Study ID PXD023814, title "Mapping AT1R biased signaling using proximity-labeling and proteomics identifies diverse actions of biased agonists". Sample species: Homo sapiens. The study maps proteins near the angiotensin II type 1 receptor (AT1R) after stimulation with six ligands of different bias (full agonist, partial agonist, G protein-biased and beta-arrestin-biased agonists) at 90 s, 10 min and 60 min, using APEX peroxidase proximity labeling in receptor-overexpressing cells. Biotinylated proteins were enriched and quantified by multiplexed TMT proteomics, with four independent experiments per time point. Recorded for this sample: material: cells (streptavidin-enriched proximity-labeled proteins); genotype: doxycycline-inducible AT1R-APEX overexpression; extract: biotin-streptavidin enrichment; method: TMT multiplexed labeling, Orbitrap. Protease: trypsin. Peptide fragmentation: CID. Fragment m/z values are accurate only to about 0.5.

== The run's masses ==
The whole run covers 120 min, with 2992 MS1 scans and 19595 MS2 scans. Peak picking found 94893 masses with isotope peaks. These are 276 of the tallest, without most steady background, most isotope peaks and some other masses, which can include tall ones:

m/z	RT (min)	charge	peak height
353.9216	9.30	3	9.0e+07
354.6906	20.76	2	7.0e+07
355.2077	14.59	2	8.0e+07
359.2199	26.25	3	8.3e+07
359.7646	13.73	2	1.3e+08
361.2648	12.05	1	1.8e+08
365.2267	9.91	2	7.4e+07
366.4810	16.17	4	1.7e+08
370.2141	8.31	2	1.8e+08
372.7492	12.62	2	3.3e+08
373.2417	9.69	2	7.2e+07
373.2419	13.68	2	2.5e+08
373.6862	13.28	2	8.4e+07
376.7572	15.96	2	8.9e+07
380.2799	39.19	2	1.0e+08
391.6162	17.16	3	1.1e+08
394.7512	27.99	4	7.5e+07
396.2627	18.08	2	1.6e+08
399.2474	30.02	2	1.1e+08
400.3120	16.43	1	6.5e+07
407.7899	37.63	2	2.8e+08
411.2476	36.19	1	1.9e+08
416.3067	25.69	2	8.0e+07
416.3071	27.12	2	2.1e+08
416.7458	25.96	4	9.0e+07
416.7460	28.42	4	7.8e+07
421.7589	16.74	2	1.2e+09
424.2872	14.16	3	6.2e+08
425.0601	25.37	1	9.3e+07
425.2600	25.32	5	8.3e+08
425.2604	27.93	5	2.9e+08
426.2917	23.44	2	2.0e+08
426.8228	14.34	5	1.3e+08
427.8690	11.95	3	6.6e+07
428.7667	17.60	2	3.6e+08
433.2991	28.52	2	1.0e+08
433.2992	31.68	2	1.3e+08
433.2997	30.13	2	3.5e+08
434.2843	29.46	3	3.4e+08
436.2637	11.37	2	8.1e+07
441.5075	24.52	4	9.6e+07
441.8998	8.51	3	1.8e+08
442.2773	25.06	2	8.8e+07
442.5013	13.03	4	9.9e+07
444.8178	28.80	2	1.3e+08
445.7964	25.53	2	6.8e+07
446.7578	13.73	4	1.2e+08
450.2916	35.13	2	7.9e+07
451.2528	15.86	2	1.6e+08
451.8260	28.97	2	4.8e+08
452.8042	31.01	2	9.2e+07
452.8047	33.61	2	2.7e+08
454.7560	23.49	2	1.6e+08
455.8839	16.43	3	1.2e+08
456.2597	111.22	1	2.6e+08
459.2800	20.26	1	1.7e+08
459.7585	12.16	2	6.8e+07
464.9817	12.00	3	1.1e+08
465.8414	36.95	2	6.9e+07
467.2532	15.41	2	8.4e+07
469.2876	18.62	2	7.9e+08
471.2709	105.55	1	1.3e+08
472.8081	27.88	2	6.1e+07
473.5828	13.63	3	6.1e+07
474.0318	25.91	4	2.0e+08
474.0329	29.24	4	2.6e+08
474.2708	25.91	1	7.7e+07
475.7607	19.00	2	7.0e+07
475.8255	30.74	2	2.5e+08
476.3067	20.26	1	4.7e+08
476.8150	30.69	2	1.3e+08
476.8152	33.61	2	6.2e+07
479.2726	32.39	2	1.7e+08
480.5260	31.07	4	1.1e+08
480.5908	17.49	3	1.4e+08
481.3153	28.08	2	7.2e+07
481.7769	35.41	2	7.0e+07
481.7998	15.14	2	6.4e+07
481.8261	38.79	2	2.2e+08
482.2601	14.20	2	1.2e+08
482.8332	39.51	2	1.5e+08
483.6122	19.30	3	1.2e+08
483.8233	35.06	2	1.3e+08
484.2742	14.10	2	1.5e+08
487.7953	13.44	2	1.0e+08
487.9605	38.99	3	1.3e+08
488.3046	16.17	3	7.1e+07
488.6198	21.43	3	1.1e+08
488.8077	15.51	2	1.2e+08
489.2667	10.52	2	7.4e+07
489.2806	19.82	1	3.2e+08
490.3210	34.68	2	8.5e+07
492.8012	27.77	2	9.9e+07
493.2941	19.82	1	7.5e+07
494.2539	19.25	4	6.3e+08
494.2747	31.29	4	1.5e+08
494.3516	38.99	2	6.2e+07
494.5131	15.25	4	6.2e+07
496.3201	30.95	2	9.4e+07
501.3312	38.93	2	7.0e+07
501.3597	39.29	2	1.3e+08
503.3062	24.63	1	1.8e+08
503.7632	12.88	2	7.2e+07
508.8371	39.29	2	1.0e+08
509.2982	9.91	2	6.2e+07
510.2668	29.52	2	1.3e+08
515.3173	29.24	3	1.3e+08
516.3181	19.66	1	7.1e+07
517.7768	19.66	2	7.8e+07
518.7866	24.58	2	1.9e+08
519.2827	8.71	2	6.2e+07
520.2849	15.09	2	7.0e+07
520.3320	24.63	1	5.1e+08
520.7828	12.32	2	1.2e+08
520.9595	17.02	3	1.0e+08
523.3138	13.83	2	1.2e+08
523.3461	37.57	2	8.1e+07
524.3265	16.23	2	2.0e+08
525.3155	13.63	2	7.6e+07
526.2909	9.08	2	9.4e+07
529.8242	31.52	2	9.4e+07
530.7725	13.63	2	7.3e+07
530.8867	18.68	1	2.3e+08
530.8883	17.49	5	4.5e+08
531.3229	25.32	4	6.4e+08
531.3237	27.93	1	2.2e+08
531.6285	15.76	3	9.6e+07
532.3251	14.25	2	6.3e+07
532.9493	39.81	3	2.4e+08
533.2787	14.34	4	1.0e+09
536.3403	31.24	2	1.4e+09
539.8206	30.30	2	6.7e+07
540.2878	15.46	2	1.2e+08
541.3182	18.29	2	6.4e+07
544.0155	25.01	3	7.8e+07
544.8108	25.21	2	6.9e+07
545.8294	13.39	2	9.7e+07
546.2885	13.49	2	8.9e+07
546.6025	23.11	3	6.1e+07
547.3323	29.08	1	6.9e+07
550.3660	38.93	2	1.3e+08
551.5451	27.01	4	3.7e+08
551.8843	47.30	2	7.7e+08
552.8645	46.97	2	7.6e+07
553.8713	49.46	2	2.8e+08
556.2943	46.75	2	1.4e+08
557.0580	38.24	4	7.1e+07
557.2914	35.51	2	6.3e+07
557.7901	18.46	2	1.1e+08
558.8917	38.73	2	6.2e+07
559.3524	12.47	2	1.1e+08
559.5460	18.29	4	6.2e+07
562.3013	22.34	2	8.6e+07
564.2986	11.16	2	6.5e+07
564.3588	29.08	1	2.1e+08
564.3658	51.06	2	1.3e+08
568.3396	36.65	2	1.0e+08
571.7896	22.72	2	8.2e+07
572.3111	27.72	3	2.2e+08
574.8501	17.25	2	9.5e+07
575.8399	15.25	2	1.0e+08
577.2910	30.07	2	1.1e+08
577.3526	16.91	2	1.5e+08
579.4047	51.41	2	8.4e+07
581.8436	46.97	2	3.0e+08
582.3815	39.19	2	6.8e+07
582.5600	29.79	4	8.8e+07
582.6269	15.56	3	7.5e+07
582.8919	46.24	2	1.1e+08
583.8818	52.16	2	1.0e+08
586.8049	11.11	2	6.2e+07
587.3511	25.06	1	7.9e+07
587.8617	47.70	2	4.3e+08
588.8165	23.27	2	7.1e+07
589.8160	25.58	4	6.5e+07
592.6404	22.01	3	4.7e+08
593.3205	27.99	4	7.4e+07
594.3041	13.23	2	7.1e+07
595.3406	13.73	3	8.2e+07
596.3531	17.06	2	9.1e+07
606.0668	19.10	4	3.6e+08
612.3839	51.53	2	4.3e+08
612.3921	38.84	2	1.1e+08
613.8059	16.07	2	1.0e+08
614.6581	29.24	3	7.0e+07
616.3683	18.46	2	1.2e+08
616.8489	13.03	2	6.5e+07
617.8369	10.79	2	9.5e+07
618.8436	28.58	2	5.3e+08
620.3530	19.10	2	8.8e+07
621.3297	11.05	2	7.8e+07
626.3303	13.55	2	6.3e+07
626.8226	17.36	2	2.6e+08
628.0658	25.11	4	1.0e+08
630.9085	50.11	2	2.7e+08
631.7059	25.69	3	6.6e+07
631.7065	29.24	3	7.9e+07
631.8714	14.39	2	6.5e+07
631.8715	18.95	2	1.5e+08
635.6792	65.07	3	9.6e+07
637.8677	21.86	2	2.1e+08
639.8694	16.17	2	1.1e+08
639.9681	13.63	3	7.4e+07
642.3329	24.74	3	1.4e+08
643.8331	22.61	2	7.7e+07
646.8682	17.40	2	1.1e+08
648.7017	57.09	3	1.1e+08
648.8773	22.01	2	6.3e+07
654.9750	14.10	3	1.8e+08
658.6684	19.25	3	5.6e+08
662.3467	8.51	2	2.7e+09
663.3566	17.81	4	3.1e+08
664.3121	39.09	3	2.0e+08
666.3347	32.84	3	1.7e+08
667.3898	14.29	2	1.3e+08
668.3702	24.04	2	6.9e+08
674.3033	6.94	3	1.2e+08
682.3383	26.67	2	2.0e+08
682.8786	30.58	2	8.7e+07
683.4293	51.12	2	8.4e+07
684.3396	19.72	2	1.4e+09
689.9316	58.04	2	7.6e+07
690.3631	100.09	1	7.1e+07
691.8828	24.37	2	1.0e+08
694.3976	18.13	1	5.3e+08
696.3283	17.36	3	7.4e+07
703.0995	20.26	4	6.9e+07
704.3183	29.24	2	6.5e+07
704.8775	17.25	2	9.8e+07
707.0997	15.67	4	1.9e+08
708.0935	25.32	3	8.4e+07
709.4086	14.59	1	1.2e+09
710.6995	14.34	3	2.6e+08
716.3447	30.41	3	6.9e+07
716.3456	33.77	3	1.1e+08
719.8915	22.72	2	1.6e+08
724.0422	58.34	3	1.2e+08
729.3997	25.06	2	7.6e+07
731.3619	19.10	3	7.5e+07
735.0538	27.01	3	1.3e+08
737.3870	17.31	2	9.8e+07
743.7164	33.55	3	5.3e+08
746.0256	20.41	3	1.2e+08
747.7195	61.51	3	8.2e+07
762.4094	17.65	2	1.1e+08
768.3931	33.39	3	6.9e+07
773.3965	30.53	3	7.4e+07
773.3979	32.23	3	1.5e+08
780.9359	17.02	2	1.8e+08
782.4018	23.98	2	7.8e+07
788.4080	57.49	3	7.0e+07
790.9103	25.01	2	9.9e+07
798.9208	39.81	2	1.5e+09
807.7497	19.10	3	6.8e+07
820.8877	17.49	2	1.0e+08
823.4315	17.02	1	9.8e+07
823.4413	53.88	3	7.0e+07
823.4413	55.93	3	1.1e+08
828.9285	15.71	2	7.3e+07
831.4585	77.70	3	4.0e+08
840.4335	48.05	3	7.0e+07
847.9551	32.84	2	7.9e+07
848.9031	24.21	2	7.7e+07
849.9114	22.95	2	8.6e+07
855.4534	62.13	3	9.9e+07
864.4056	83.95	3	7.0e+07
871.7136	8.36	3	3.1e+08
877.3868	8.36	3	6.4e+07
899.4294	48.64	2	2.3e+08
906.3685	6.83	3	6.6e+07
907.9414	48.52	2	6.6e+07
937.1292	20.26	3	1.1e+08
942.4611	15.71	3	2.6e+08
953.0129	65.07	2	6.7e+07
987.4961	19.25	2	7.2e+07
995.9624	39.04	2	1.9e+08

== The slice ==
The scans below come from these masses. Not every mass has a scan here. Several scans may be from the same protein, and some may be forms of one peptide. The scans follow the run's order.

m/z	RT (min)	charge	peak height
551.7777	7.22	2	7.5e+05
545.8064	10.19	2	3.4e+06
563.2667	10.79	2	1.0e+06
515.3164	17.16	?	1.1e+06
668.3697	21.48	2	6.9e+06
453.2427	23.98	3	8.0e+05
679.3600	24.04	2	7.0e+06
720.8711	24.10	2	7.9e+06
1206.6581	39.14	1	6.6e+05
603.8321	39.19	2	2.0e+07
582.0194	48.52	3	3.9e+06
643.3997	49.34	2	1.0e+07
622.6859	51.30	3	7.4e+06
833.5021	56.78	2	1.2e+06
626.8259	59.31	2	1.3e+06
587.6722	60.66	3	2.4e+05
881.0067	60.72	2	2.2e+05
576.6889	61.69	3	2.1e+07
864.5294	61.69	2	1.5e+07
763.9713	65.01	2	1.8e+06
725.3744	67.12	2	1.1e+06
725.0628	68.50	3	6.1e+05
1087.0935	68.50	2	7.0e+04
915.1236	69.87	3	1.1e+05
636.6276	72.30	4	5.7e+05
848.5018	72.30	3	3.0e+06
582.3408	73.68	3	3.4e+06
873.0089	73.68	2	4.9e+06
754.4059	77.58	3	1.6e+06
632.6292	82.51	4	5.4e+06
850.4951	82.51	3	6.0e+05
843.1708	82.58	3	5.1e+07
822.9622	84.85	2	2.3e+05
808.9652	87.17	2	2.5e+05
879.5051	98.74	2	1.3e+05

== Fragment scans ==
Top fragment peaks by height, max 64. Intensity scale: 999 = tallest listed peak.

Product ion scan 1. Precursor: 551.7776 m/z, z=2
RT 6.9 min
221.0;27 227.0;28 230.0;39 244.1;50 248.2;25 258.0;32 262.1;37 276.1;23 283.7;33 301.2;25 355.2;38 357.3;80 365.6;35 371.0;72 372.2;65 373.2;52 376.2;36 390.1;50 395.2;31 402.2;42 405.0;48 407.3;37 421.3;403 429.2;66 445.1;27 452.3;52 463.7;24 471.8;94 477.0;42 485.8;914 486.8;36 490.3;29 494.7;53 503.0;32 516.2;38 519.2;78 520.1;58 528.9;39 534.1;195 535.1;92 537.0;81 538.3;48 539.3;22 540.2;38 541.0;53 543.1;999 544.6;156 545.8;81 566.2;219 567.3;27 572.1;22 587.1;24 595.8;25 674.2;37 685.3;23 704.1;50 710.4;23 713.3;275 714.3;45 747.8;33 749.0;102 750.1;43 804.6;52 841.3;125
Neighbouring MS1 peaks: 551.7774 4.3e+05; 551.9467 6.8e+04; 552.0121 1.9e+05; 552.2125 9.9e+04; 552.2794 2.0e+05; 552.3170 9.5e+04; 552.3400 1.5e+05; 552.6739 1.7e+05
Likeliest peptide: (tmt)-AQHFQEN (near certain, 99%)
Fragment ions:
y2 +EN 262.1
y3 +Q 390.1
y4 +F 537.0
y5 +H 674.2
b1 +(tmt)-A 301.2
b2 +Q 429.2
b3 +H 566.2
b4 +F 713.3
b4²⁺ 357.3
b5 +Q 841.3
b5²⁺ 421.3
b6²⁺ +E 485.8
y4-H2O 519.2
a3 538.3
a4 685.3
parent-H2O²⁺ 543.1
b3 isotope 567.3
b4 isotope 714.3

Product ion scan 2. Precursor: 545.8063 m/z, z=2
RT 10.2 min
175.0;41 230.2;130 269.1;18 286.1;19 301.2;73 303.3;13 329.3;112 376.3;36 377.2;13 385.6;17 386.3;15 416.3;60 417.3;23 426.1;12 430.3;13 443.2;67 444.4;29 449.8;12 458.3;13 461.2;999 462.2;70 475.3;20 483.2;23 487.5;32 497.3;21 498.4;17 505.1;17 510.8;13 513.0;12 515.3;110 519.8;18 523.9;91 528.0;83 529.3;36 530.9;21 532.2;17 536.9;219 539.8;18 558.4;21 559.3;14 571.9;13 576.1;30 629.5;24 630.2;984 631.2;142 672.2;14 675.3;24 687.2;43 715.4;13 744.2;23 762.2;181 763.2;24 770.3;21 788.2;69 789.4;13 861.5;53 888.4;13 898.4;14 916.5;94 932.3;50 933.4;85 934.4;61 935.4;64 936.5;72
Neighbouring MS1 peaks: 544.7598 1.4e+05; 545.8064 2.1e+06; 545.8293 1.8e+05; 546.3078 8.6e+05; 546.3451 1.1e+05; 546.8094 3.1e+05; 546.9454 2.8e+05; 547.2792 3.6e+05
Likeliest peptide: (tmt)-VSVDGTQR (near certain, 99%)
Fragment ions:
y1 +R 175.0
y4 +GTQ 461.2
y5 +D 576.1
y6 +V 675.3
y7 +S 762.2
b1 +(tmt)-V 329.3
b2 +S 416.3
b3 +V 515.3
b4 +D 630.2
b5 +G 687.2
b6 +T 788.2
b7 +Q 916.5
y4-H2O 443.2
y7-H2O 744.2
b3-H2O 497.3
b6-H2O 770.3
a1 301.2
parent-H2O²⁺ 536.9
b2 isotope 417.3
y4 isotope 462.2
b4 isotope 631.2
y7 isotope 763.2
b6 isotope 789.4

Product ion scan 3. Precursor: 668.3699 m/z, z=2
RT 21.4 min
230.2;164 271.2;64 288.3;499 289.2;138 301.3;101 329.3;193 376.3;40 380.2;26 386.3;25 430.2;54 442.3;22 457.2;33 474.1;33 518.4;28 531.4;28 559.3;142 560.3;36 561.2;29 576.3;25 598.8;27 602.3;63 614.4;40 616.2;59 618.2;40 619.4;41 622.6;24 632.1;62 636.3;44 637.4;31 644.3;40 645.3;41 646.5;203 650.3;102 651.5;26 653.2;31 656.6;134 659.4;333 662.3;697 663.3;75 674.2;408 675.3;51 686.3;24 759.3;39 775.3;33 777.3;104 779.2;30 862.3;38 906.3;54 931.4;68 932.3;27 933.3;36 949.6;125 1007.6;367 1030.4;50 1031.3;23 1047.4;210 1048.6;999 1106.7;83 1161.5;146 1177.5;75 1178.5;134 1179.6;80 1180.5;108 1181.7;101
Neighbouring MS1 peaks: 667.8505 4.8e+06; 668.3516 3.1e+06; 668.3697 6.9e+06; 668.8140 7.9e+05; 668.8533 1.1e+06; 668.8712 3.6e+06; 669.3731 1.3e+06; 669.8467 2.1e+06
Likeliest peptide: (tmt)-VTEDTSSVLR (near certain, 99%)
Fragment ions:
y2 +LR 288.3
y4 +SV 474.1
y6 +TS 662.3
y7 +D 777.3
y8 +E 906.3
y9 +T 1007.6
b1 +(tmt)-V 329.3
b2 +T 430.2
b3 +E 559.3
b4 +D 674.2
b5 +T 775.3
b6 +S 862.3
b7 +S 949.6
b8 +V 1048.6
b9 +L 1161.5
y2-NH3 271.2
y4-NH3 457.2
y6-H2O 644.3
y6-NH3 645.3
y7-H2O 759.3
b7-H2O 931.4
b8-H2O 1030.4
a1 301.3
a3 531.4
a4 646.5
parent-H2O²⁺ 659.4
b3 isotope 560.3
y6 isotope 663.3
b4 isotope 675.3
b7-H2O isotope 932.3
b8-H2O isotope 1031.3

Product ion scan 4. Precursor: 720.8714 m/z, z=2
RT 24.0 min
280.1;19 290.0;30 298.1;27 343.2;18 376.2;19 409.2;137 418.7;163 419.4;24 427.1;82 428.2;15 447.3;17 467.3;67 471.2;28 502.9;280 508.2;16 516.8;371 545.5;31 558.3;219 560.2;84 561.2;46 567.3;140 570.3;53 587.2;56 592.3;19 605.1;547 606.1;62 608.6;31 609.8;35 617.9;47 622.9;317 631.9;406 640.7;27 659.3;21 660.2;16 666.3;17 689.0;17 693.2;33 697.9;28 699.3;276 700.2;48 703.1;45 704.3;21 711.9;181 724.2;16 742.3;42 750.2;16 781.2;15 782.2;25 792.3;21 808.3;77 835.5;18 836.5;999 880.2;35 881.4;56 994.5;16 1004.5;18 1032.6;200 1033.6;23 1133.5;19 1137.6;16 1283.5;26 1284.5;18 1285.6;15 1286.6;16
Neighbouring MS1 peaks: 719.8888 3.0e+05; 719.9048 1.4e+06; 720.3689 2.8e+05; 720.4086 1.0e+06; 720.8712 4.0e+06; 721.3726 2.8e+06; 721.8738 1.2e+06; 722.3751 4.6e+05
Likeliest peptide: (tmt)-LQVEHPVTEC(cam) (near certain, 99%)
Fragment ions:
y3 +TEC(cam) 409.2
y5 +PV 605.1
y6 +H 742.3
b2 +(tmt)-LQ 471.2
b3 +V 570.3
b4 +E 699.3
b5 +H 836.5
b5²⁺ 418.7
b7 +PV 1032.6
b7²⁺ 516.8
b8²⁺ +T 567.3
b9²⁺ +E 631.9
y2-H2O 290.0
y5-H2O 587.2
y7-H2O²⁺ 427.1
b8-H2O²⁺ 558.3
b9-H2O²⁺ 622.9
parent-H2O²⁺ 711.9
y5 isotope 606.1
b4 isotope 700.2
b7 isotope 1033.6

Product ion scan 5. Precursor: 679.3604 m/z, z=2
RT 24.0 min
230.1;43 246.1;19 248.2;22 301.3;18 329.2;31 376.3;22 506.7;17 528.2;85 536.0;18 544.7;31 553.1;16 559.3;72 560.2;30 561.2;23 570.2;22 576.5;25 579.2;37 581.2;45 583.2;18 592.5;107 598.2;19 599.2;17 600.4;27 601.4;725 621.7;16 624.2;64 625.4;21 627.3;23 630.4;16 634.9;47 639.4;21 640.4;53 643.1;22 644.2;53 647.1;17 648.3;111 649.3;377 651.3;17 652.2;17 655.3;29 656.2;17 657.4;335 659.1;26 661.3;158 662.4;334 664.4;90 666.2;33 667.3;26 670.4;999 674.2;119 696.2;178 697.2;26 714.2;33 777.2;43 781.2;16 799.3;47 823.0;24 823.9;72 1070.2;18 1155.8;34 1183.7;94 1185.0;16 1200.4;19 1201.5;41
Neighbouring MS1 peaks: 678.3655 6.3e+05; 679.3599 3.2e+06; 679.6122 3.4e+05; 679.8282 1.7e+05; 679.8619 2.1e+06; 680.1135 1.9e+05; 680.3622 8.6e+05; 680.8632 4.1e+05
Against scan 3, the neutral mass is about 21.98 Da heavier. The peaks in common include scan 3's b1, b3 and y6. Shifted by that mass: scan 3's b4 to 696.2, b9 to 1183.7, y7 to 799.3.
Likeliest peptide: (tmt)-VTEDTSSVLR + a sodium ion in place of a proton (+21.982 Da) (site open) (very likely, 90%)
Fragment ions:
y6 662.4
y7 +D(na) 799.3
b1 +(tmt)-V 329.2
b3 +TE 559.3
b4 +D(na) 696.2
b9 1183.7
y6-H2O 644.2
parent-H2O²⁺ 670.4
b3 isotope 560.2
b4 isotope 697.2

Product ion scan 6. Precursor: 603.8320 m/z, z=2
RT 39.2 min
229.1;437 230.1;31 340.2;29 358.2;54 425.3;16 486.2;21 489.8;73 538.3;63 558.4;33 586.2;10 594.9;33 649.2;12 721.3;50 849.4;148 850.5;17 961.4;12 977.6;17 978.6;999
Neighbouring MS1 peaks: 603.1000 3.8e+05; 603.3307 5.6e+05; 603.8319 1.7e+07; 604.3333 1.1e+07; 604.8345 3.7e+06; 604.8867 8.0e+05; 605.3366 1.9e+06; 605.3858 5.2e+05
Likeliest peptide: (tmt)-LSQYQEPL (near certain, 99%)
Fragment ions:
y2 +PL 229.1
y3 +E 358.2
y4 +Q 486.2
b3 +(tmt)-LSQ 558.4
b4 +Y 721.3
b5 +Q 849.4
b6 +E 978.6
y3-H2O 340.2
b6-NH3 961.4
parent-H2O²⁺ 594.9
b5 isotope 850.5

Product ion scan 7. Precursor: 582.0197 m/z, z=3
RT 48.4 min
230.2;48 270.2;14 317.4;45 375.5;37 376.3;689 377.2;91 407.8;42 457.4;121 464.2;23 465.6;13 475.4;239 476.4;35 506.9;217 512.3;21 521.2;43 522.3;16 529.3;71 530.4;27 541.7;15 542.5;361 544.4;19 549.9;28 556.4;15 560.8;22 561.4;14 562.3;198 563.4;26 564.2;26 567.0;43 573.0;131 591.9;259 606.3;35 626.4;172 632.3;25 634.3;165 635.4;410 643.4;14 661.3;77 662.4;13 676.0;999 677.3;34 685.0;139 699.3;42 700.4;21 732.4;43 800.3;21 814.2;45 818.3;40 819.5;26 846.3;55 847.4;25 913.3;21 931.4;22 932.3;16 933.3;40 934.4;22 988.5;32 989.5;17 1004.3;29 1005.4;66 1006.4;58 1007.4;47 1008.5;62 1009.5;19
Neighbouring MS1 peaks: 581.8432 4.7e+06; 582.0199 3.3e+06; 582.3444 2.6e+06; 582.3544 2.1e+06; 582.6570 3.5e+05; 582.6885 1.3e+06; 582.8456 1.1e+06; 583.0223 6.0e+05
Likeliest peptide: (tmt)-SPM(ox)PGVVVAVSVK(tmt) (likely, 80%); else (tmt)-SPMP(ox)GVVVAVSVK(tmt) (long shot, 10%)
Fragment ions, taking the likeliest candidate:
y1 +K(tmt) 376.3
y2 +V 475.4
y3 +S 562.3
y4 +V 661.3
y5 +A 732.4
b7 913.3
b9²⁺ +VA 542.5
b10²⁺ +V 591.9
b11²⁺ +S 635.4
b12²⁺ +V 685.0
b11-H2O²⁺ 626.4
b12-H2O²⁺ 676.0
y1 isotope 377.2
y2 isotope 476.4
y3 isotope 563.4
y4 isotope 662.4

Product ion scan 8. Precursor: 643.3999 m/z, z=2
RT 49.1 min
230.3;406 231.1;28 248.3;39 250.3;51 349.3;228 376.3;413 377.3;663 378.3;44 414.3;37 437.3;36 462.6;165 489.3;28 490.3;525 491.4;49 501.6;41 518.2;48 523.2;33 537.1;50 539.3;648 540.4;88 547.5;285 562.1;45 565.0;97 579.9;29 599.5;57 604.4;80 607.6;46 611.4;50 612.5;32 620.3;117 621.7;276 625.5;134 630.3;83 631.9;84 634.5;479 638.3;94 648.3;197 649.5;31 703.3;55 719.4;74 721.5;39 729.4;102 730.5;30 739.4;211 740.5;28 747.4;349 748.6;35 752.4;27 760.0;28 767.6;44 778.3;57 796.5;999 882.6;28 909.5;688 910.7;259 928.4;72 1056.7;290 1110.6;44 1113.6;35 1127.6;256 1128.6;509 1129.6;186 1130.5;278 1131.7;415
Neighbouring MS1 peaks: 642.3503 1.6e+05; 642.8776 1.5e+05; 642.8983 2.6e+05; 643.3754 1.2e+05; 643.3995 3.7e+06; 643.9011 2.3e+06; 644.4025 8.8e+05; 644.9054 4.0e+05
Likeliest peptide: (tmt)-FLGTVYK(tmt) (near certain, 99%)
Fragment ions:
y1 +K(tmt) 376.3
y2 +Y 539.3
y3 +V 638.3
y4 +T 739.4
y5 +G 796.5
y6 +L 909.5
b1 +(tmt)-F 377.3
b2 +L 490.3
b3 +G 547.5
b4 +T 648.3
b5 +V 747.4
y4-H2O 721.5
b5-H2O 729.4
a1 349.3
a5 719.4
a6 882.6
parent-H2O²⁺ 634.5
b1 isotope 378.3
b2 isotope 491.4
y2 isotope 540.4
b4 isotope 649.5
y4 isotope 740.5
b5 isotope 748.6
y6 isotope 910.7

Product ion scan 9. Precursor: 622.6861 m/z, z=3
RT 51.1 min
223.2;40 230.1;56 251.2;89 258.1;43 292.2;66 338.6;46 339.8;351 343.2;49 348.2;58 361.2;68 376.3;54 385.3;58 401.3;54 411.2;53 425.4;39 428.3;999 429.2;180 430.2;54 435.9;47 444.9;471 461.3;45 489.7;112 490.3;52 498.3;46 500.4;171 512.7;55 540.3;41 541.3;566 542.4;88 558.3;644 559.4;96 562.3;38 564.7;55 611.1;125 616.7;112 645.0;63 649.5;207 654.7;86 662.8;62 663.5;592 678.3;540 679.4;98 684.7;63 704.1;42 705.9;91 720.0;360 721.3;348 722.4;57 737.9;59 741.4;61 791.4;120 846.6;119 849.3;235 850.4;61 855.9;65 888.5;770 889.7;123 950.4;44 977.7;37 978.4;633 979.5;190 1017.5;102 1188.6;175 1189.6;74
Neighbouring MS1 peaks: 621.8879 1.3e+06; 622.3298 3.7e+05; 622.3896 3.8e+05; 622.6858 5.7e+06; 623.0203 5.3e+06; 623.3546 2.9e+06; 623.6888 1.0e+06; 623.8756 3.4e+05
Compared with scan 6, the neutral mass is about 659.39 Da heavier. Shared peaks include scan 6's b3, b4, b5 and b6. Shifted by that mass: scan 6's y2 to 888.5 (y8 here), y3 to 1017.5 (y9 here).
Likeliest peptide: (tmt)-LSQYQEPLHLPGVR (near certain, 99%)
Fragment ions:
y4 428.3
y5 +L 541.3
y6 +H 678.3
y7 +L 791.4
y8 +P 888.5
y8²⁺ 444.9
y9 +E 1017.5
b1 +(tmt)-L 343.2
b3 +SQ 558.3
b4 +Y 721.3
b5 +Q 849.3
b6 +E 978.4
b6²⁺ 489.7
b8 +PL 1188.6
b9²⁺ +H 663.5
b10²⁺ +L 720.0
b13²⁺ +PGV 846.6
y4-NH3 411.2
y9-H2O²⁺ 500.4
b3-H2O 540.3
a6 950.4
y6²⁺ or y9³⁺ 339.8
parent-H2O³⁺ 616.7
y4 isotope 429.2
y5 isotope 542.4
b3 isotope 559.4
y6 isotope 679.4
b4 isotope 722.4
b5 isotope 850.4
b6 isotope 979.5
b8 isotope 1189.6

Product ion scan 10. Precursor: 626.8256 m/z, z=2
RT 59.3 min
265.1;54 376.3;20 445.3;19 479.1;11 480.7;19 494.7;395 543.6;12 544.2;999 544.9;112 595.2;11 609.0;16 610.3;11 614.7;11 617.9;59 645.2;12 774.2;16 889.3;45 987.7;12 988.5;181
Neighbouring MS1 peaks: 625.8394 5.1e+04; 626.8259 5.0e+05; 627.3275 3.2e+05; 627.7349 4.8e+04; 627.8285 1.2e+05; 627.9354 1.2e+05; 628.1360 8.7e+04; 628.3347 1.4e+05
Likeliest peptide: (tmt)-C(cam)LAAEDVVF (very likely, 90%)
Fragment ions:
y2 +VF 265.1
b4 645.2
b6 +ED 889.3
b7 +V 988.5
parent-H2O²⁺ 617.9

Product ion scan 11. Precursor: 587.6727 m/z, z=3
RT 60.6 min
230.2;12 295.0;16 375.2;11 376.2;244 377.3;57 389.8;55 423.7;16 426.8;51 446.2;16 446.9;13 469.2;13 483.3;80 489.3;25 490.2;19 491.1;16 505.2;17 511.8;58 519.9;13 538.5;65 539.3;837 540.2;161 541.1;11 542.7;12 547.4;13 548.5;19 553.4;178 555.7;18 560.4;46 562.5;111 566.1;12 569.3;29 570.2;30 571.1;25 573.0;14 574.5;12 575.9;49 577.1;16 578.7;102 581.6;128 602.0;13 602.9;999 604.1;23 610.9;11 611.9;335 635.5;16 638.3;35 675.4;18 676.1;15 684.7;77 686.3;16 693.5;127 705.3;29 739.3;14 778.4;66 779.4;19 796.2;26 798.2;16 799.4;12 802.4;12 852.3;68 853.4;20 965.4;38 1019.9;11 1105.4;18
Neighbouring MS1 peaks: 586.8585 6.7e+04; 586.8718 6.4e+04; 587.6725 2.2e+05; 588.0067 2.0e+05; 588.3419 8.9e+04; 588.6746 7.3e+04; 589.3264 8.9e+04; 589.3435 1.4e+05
Against scan 8, this peptide measures about 475.21 Da heavier. The peaks in common include scan 8's y1, y2, y3 and y5. Moved by the same mass: scan 8's b1 to 852.3 (b5 here), b2 to 965.4 (b6 here).
Likeliest peptide: (tmt)-M(ox)SIQFLGTVYK(tmt) (near certain, 99%)
Fragment ions:
y1 +K(tmt) 376.2
y2 +Y 539.3
y3 +V 638.3
y5 +GT 796.2
b4 705.3
b5 +F 852.3
b5²⁺ 426.8
b6 +L 965.4
b6²⁺ 483.3
b7²⁺ +G 511.8
b8²⁺ +T 562.5
b9²⁺ +V 611.9
b10²⁺ +Y 693.5
y5-H2O 778.4
y5-H2O²⁺ 389.8
b8-H2O²⁺ 553.4
b9-H2O²⁺ 602.9
parent-H2O³⁺ 581.6
y2 isotope 540.2
y5-H2O isotope 779.4
b5 isotope 853.4

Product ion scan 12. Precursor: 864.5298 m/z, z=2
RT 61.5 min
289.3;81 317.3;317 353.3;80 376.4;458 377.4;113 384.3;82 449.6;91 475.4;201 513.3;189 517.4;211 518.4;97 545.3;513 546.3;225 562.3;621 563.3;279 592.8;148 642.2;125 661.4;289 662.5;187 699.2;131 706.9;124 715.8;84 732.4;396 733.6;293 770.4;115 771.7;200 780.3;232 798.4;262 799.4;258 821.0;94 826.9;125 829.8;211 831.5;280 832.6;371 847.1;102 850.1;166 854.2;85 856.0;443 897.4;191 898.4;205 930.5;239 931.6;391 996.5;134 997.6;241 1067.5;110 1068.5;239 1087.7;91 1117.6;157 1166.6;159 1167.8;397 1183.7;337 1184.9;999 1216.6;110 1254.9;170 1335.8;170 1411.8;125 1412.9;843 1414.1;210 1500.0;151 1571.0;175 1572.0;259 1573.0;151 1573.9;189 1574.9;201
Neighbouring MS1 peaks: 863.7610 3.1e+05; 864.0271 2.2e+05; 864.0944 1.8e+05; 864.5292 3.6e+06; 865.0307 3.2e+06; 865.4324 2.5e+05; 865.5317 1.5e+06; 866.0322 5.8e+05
Likeliest peptide: (tmt)-SPMPGVVVAVSVK(tmt) (near certain, 99%)
Fragment ions:
y1 +K(tmt) 376.4
y2 +V 475.4
y3 +S 562.3
y4 +V 661.4
y5 +A 732.4
y6 +V 831.5
y7 +V 930.5
y10 +PGV 1183.7
y12 +PM 1411.8
b1 +(tmt)-S 317.3
b3 +PM 545.3
b4 +P 642.2
b5 +G 699.2
b6 +V 798.4
b7 +V 897.4
b8 +V 996.5
b9 +A 1067.5
b10 +V 1166.6
a1 289.3
a3 517.4
a6 770.4
y1 isotope 377.4
b3 isotope 546.3
y3 isotope 563.3

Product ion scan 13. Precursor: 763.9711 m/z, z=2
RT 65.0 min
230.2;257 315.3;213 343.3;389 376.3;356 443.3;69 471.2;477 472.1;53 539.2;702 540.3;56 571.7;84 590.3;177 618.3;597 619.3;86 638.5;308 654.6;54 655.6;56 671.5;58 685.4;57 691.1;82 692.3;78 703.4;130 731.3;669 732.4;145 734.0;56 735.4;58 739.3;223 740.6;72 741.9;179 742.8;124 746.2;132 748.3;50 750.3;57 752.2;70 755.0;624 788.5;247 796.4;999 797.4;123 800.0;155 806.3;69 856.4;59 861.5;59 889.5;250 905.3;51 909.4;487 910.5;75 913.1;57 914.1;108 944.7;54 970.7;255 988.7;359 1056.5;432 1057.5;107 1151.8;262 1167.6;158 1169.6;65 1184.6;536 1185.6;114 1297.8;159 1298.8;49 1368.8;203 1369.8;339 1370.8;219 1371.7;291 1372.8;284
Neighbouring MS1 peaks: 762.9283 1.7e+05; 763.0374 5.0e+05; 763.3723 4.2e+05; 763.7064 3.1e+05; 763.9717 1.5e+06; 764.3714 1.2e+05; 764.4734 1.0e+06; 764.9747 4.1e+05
Relative to scan 8, the neutral mass is about 241.14 Da heavier. Shared peaks include scan 8's y1, y2, y3, y4, y5 and y6. Shifted by that mass: scan 8's b1 to 618.3 (b3 here), b2 to 731.3 (b4 here), b3 to 788.5 (b5 here), b4 to 889.5 (b6 here), b5 to 988.7 (b7 here).
Likeliest peptide: (tmt)-IQFLGTVYK(tmt) (near certain, 99%)
Fragment ions:
y1 +K(tmt) 376.3
y2 +Y 539.2
y3 +V 638.5
y4 +T 739.3
y5 +G 796.4
y6 +L 909.4
y7 +F 1056.5
y8 +Q 1184.6
b1 +(tmt)-I 343.3
b2 +Q 471.2
b3 +F 618.3
b4 +L 731.3
b5 +G 788.5
b6 +T 889.5
b7 +V 988.7
b8 +Y 1151.8
y8-NH3 1167.6
b7-H2O 970.7
a1 315.3
a2 443.3
a3 590.3
a4 703.4
a6 861.5
parent-H2O²⁺ 755.0
b2 isotope 472.1
y2 isotope 540.3
b3 isotope 619.3
b4 isotope 732.4
y5 isotope 797.4
y6 isotope 910.5
y7 isotope 1057.5
y8 isotope 1185.6

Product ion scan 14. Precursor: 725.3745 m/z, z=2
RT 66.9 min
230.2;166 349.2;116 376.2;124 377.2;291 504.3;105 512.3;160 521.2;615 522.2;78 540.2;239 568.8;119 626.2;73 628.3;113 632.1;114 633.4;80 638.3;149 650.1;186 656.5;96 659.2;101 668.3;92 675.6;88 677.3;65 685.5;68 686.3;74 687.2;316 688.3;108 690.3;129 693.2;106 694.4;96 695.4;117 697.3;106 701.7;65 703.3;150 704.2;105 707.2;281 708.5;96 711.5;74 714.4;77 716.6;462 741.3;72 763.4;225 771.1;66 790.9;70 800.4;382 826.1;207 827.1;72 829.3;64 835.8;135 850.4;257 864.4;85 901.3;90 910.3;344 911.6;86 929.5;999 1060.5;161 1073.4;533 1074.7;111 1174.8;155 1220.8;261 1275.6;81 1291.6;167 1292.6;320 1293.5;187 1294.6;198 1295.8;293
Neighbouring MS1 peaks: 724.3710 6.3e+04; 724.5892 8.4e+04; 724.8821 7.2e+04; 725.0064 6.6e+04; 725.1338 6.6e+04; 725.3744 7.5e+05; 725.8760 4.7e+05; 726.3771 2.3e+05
Likeliest peptide: (tmt)-FYFLEMNTR (near certain, 99%)
Fragment ions:
y4 521.2
y6 +LE 763.4
y7 +F 910.3
y8 +Y 1073.4
b1 +(tmt)-F 377.2
b2 +Y 540.2
b3 +F 687.2
b4 +L 800.4
b5 +E 929.5
b6 +M 1060.5
b8 +NT 1275.6
a1 349.2
a2 512.3
a3 659.2
parent-H2O²⁺ 716.6
b3 isotope 688.3

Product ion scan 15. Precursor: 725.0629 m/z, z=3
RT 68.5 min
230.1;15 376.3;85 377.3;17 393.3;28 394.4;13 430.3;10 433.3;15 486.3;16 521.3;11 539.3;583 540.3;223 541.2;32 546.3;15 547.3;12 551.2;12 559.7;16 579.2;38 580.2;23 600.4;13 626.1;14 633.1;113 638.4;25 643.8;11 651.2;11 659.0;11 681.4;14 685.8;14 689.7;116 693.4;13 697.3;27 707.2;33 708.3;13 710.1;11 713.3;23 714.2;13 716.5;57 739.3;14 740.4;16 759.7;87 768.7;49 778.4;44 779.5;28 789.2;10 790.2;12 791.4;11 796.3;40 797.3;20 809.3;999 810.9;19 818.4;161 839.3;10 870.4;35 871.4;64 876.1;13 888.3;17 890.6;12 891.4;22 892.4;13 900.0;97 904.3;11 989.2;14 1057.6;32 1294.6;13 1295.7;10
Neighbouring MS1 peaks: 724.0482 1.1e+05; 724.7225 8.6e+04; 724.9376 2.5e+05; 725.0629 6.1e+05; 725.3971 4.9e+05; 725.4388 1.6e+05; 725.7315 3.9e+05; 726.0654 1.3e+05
Relative to scan 13, the neutral mass is about 646.24 Da heavier. The peaks in common include that scan's y1, y2, y3 and y5.
Likeliest peptide: (tmt)-EAGGNMSIQFLGTVYK(tmt) (near certain, 99%)
Fragment ions:
y1 +K(tmt) 376.3
y2 +Y 539.3
y3 +V 638.4
y5 +GT 796.3
b10²⁺ 633.1
b11²⁺ +L 689.7
b13²⁺ +GT 768.7
b14²⁺ +V 818.4
y5-H2O 778.4
b13-H2O²⁺ 759.7
b14-H2O²⁺ 809.3
y1 isotope 377.3
y2 isotope 540.3
y5 isotope 797.3

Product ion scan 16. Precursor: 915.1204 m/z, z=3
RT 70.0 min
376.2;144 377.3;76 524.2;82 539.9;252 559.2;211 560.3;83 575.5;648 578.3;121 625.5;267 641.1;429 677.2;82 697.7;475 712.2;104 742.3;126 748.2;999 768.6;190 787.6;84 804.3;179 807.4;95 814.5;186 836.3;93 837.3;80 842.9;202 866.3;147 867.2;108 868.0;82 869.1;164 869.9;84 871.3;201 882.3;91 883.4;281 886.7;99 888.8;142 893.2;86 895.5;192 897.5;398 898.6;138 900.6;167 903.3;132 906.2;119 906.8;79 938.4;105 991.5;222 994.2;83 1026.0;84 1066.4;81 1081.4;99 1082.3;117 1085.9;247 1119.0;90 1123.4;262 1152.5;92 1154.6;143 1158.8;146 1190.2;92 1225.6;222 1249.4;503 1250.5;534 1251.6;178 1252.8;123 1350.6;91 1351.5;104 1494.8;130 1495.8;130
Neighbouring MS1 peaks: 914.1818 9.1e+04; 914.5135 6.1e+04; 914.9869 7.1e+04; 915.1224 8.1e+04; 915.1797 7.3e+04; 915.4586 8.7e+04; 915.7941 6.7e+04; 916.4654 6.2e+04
Likeliest peptide: (tmt)-EAEPPPVEAMLTPASQNDLSDFR (very likely, 90%)
Fragment ions:
y4 524.2
y7 +NDL 866.3
y9 +SQ 1081.4
y10 +A 1152.5
y11 +P 1249.4
y11²⁺ 625.5
y12 +T 1350.6
y16²⁺ 897.5
b3 +(tmt)-EAE 559.2
b9²⁺ 575.5
b10²⁺ +M 641.1
b11²⁺ +L 697.7
b12 +T 1494.8
b12²⁺ 748.2
b20²⁺ 1154.6
b3 isotope 560.3
b12 isotope 1495.8

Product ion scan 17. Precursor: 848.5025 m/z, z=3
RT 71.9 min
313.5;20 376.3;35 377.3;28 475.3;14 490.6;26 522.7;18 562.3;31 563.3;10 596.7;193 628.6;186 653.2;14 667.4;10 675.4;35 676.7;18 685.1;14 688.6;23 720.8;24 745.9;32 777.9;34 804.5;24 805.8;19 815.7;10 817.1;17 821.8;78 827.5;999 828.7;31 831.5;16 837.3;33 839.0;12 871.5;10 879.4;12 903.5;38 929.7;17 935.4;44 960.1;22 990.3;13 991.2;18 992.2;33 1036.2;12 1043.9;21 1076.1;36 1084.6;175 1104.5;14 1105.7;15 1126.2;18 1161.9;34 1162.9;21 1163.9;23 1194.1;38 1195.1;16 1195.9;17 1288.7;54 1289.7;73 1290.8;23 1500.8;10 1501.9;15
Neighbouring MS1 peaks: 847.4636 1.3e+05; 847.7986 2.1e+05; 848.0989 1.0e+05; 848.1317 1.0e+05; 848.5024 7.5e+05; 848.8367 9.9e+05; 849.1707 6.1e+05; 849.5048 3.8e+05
Likeliest peptide: (tmt)-M(ox)PVIK(tmt)PDIANWELSVK(tmt) (near certain, 99%)
Fragment ions:
y1 +K(tmt) 376.3
y3 +SV 562.3
y4 +L 675.4
y5 +E 804.5
y9 1288.7
b7²⁺ 628.6
b10²⁺ +IAN 777.9
b12²⁺ +WE 935.4
b15²⁺ or y15²⁺ 1084.6
y3 isotope 563.3

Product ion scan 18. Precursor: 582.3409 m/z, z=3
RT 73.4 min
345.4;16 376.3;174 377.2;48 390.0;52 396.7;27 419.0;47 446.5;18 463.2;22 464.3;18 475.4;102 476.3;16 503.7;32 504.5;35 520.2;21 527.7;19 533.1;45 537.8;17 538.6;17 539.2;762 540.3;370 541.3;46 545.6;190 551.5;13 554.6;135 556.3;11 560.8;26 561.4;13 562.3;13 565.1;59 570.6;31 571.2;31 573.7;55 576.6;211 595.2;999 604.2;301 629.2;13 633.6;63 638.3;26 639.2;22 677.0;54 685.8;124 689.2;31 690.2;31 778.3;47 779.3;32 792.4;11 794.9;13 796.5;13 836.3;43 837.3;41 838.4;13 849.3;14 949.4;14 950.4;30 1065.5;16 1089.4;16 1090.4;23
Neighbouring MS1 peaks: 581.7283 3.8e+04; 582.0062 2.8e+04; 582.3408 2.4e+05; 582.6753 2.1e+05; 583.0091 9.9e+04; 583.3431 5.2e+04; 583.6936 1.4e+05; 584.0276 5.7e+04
Relative to scan 11, the neutral mass is about 16.00 Da lighter. The peaks in common include scan 11's y1, y2 and y3. Moved by the same mass, divided by the ion's charge: scan 11's b4 to 689.2, b5 to 836.3, b6²⁺ to 475.4, b7²⁺ to 503.7, b8²⁺ to 554.6.
Likeliest peptide: (tmt)-MSIQFLGTVYK(tmt) (near certain, 99%)
Fragment ions:
y1 +K(tmt) 376.3
y2 +Y 539.2
y3 +V 638.3
b4 689.2
b5 +F 836.3
b6²⁺ +L 475.4
b7²⁺ +G 503.7
b8²⁺ +T 554.6
b9²⁺ +V 604.2
b10²⁺ +Y 685.8
b9-H2O²⁺ 595.2
b8-H2O²⁺ or b8-NH3²⁺ 545.6
parent-H2O³⁺ 576.6
y1 isotope 377.2

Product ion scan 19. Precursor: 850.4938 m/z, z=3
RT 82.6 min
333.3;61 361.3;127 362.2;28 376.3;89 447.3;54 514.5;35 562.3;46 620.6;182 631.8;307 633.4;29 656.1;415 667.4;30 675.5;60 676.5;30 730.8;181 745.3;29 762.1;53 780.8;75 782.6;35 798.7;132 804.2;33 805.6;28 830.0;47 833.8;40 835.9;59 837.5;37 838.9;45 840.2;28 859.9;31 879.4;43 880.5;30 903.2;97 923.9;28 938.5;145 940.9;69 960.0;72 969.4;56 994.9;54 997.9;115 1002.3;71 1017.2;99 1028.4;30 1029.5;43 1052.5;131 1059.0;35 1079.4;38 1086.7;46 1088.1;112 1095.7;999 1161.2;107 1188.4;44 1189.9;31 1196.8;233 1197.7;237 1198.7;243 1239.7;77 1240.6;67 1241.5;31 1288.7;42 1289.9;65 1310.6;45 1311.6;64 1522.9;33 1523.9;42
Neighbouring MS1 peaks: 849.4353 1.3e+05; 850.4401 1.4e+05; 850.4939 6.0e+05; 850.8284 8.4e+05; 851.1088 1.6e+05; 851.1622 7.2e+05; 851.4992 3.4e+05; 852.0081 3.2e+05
Likeliest peptide: no peptide assigned

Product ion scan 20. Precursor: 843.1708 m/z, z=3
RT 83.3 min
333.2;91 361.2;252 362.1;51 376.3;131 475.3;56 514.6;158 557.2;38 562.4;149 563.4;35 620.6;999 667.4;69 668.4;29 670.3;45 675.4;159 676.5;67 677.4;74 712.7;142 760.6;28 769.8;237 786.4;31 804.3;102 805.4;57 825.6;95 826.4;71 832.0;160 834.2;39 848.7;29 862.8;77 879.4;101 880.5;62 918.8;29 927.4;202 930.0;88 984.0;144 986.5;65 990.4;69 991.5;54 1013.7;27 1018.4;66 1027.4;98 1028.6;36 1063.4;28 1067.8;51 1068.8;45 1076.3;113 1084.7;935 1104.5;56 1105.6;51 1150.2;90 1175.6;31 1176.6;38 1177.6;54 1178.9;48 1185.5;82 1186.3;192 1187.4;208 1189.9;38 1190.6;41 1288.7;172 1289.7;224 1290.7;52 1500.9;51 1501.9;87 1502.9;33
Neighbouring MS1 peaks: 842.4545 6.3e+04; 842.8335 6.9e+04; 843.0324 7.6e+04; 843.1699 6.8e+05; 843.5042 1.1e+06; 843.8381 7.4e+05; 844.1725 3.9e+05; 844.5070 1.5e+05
Compared with scan 17, this peptide measures about 16.00 Da lighter. Recurring here: scan 17's y1, y3, y4, y5 and y9. Shifted by that mass, divided by the ion's charge: scan 17's b7²⁺ to 620.6, b10²⁺ to 769.8, b12²⁺ to 927.4.
Likeliest peptide: (tmt)-MPVIK(tmt)PDIANWELSVK(tmt) (near certain, 99%)
Fragment ions:
y1 +K(tmt) 376.3
y2 +V 475.3
y3 +S 562.4
y4 +L 675.4
y5 +E 804.3
y6 +W 990.4
y7 +N 1104.5
y8 +A 1175.6
y9 +I 1288.7
y11 +PD 1500.9
y12²⁺ +K(tmt) 930.0
b1 +(tmt)-M 361.2
b3 +PV 557.2
b4 +I 670.3
b5²⁺ +K(tmt) 514.6
b7²⁺ +PD 620.6
b9²⁺ +IA 712.7
b10²⁺ +N 769.8
b12²⁺ +WE 927.4
b13²⁺ +L 984.0
b15²⁺ +SV 1076.3
y5-H2O 786.4
a1 333.2
b5 or b14²⁺ 1027.4
b1 isotope 362.1
y3 isotope 563.4
y4 isotope 676.5
y5 isotope 805.4
y6 isotope 991.5

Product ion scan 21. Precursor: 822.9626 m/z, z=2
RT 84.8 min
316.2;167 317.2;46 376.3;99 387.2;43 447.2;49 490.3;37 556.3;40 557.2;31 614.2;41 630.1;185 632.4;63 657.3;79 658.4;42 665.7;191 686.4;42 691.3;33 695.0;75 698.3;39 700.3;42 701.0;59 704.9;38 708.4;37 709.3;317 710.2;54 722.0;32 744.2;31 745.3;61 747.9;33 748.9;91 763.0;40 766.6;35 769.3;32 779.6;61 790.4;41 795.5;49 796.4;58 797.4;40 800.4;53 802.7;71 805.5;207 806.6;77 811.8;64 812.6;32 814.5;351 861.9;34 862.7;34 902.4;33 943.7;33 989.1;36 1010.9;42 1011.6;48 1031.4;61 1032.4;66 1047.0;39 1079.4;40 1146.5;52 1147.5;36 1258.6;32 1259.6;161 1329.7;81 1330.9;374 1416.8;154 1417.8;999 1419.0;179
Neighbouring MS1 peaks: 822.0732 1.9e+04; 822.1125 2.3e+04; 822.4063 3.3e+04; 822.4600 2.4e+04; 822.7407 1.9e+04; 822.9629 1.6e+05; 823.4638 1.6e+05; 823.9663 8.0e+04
Likeliest peptide: (tmt)-LNVTSTWNLASPL (very likely, 90%)
Fragment ions:
y3 +SPL 316.2
y4 +A 387.2
y7 +WNL 800.4
b3 +(tmt)-LNV 556.3
b4 +T 657.3
b9 1258.6
b10 +A 1329.7
b11 +S 1416.8
b4 isotope 658.4

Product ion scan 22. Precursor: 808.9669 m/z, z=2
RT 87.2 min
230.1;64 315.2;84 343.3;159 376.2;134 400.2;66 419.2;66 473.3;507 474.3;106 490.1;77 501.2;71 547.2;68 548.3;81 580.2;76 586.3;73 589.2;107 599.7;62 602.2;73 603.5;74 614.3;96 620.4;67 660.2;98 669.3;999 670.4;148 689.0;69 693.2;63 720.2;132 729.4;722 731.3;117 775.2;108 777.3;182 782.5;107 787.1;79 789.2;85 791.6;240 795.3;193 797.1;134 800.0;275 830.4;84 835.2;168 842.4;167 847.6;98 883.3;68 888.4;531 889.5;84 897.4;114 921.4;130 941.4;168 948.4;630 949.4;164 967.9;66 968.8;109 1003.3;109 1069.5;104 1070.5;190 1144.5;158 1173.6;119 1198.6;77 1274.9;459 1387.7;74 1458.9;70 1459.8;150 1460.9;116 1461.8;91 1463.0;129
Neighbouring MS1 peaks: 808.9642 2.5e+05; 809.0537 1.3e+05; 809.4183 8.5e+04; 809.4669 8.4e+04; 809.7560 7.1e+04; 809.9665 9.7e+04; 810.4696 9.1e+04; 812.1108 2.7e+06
Likeliest peptide: (tmt)-ITGLDLVQEMIR (near certain, 99%)
Fragment ions:
y3 +MIR 419.2
y4 +E 548.3
y6 +VQ 775.2
y7 +L 888.4
y8 +D 1003.3
y10 +GL 1173.6
y11 +T 1274.9
b1 +(tmt)-I 343.3
b3 +TG 501.2
b4 +L 614.3
b5 +D 729.4
b6 +L 842.4
b7 +V 941.4
b8 +Q 1069.5
b9 +E 1198.6
a1 315.2
a3 473.3
a4 586.3
parent-H2O²⁺ 800.0
y7 isotope 889.5

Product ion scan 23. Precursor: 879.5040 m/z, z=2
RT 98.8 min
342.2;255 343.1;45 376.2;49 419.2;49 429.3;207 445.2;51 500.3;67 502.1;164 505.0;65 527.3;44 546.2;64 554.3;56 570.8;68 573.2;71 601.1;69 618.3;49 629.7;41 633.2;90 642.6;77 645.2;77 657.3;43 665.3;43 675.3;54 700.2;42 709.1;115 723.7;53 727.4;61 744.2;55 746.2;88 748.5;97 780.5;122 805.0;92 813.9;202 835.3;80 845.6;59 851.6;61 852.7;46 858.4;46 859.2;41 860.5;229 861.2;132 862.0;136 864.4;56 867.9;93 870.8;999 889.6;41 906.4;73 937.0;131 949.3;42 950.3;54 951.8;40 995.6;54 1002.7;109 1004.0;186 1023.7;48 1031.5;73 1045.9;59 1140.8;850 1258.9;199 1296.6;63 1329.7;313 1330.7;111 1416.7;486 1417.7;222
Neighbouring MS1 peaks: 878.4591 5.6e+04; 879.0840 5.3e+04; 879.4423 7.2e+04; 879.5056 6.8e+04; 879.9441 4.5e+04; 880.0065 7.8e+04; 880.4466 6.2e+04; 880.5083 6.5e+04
Compared with scan 21, the neutral mass is about 113.08 Da heavier. Shared peaks include scan 21's b4, b10 and b11. Shifted by that mass: scan 21's y4 to 500.3 (y5 here).
Likeliest peptide: (tmt)-LNVTSTWNLASPLL (near certain, 99%)
Fragment ions:
y3 +PLL 342.2
y5 +AS 500.3
b4 657.3
b6 +ST 845.6
b7 +W 1031.5
b10 +NLA 1329.7
b11 +S 1416.7
y4 or a2 429.3
parent-H2O²⁺ 870.8
b10 isotope 1330.7
b11 isotope 1417.7

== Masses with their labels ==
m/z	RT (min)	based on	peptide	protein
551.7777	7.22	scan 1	(tmt)-AQHFQEN	PCCA
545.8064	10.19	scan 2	(tmt)-VSVDGTQR	PCCA
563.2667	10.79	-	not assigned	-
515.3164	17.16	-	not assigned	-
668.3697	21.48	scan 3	(tmt)-VTEDTSSVLR	PCCA
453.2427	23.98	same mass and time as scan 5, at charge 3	(tmt)-VTEDTSSVLR plus a sodium ion in place of a proton (+21.982 Da), site not determined	PCCA
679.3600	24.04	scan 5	(tmt)-VTEDTSSVLR with a sodium ion in place of a proton (+21.982 Da); the site is not settled	PCCA
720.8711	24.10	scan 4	(tmt)-LQVEHPVTEC(cam)	PCCA
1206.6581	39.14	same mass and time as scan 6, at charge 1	(tmt)-LSQYQEPL	PCCA
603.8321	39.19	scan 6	(tmt)-LSQYQEPL	PCCA
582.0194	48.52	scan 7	(tmt)-SPM(ox)PGVVVAVSVK(tmt) (site uncertain)	PCCA
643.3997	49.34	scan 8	(tmt)-FLGTVYK(tmt)	PCCA
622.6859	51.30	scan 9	(tmt)-LSQYQEPLHLPGVR	PCCA
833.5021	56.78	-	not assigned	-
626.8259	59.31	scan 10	(tmt)-C(cam)LAAEDVVF	PCCA
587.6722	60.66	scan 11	(tmt)-M(ox)SIQFLGTVYK(tmt)	PCCA
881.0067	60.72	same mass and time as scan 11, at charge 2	(tmt)-M(ox)SIQFLGTVYK(tmt)	PCCA
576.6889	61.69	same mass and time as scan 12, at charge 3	(tmt)-SPMPGVVVAVSVK(tmt)	PCCA
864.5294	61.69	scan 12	(tmt)-SPMPGVVVAVSVK(tmt)	PCCA
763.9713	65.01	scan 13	(tmt)-IQFLGTVYK(tmt)	PCCA
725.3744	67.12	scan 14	(tmt)-FYFLEMNTR	PCCA
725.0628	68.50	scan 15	(tmt)-EAGGNMSIQFLGTVYK(tmt)	PCCA
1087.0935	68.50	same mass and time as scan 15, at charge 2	(tmt)-EAGGNMSIQFLGTVYK(tmt)	PCCA
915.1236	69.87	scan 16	(tmt)-EAEPPPVEAMLTPASQNDLSDFR	TPRN
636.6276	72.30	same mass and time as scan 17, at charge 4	(tmt)-M(ox)PVIK(tmt)PDIANWELSVK(tmt)	PCCA
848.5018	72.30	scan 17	(tmt)-M(ox)PVIK(tmt)PDIANWELSVK(tmt)	PCCA
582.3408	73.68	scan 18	(tmt)-MSIQFLGTVYK(tmt)	PCCA
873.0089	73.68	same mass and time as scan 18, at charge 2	(tmt)-MSIQFLGTVYK(tmt)	PCCA
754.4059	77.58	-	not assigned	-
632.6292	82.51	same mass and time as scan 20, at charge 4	(tmt)-MPVIK(tmt)PDIANWELSVK(tmt)	PCCA
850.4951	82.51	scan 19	not assigned	-
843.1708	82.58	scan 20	(tmt)-MPVIK(tmt)PDIANWELSVK(tmt)	PCCA
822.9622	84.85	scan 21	(tmt)-LNVTSTWNLASPL	PCCA
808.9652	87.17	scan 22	(tmt)-ITGLDLVQEMIR	PCCA
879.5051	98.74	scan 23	(tmt)-LNVTSTWNLASPLL	PCCA

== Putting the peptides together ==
- Scans 1, 2, 3, 4, 5, 6, 7, 8, 9, 10, 11, 12, 13, 14, 15, 17, 18, 20, 21, 22 and 23: 17 peptides of Propionyl-CoA carboxylase alpha chain, mitochondrial (PCCA, P05165). These scans cover residues 155-163, 345-375, 417-430, 540-546, 549-564, 590-603, 605-612, 620-635 and 654-676 of its 728 residues.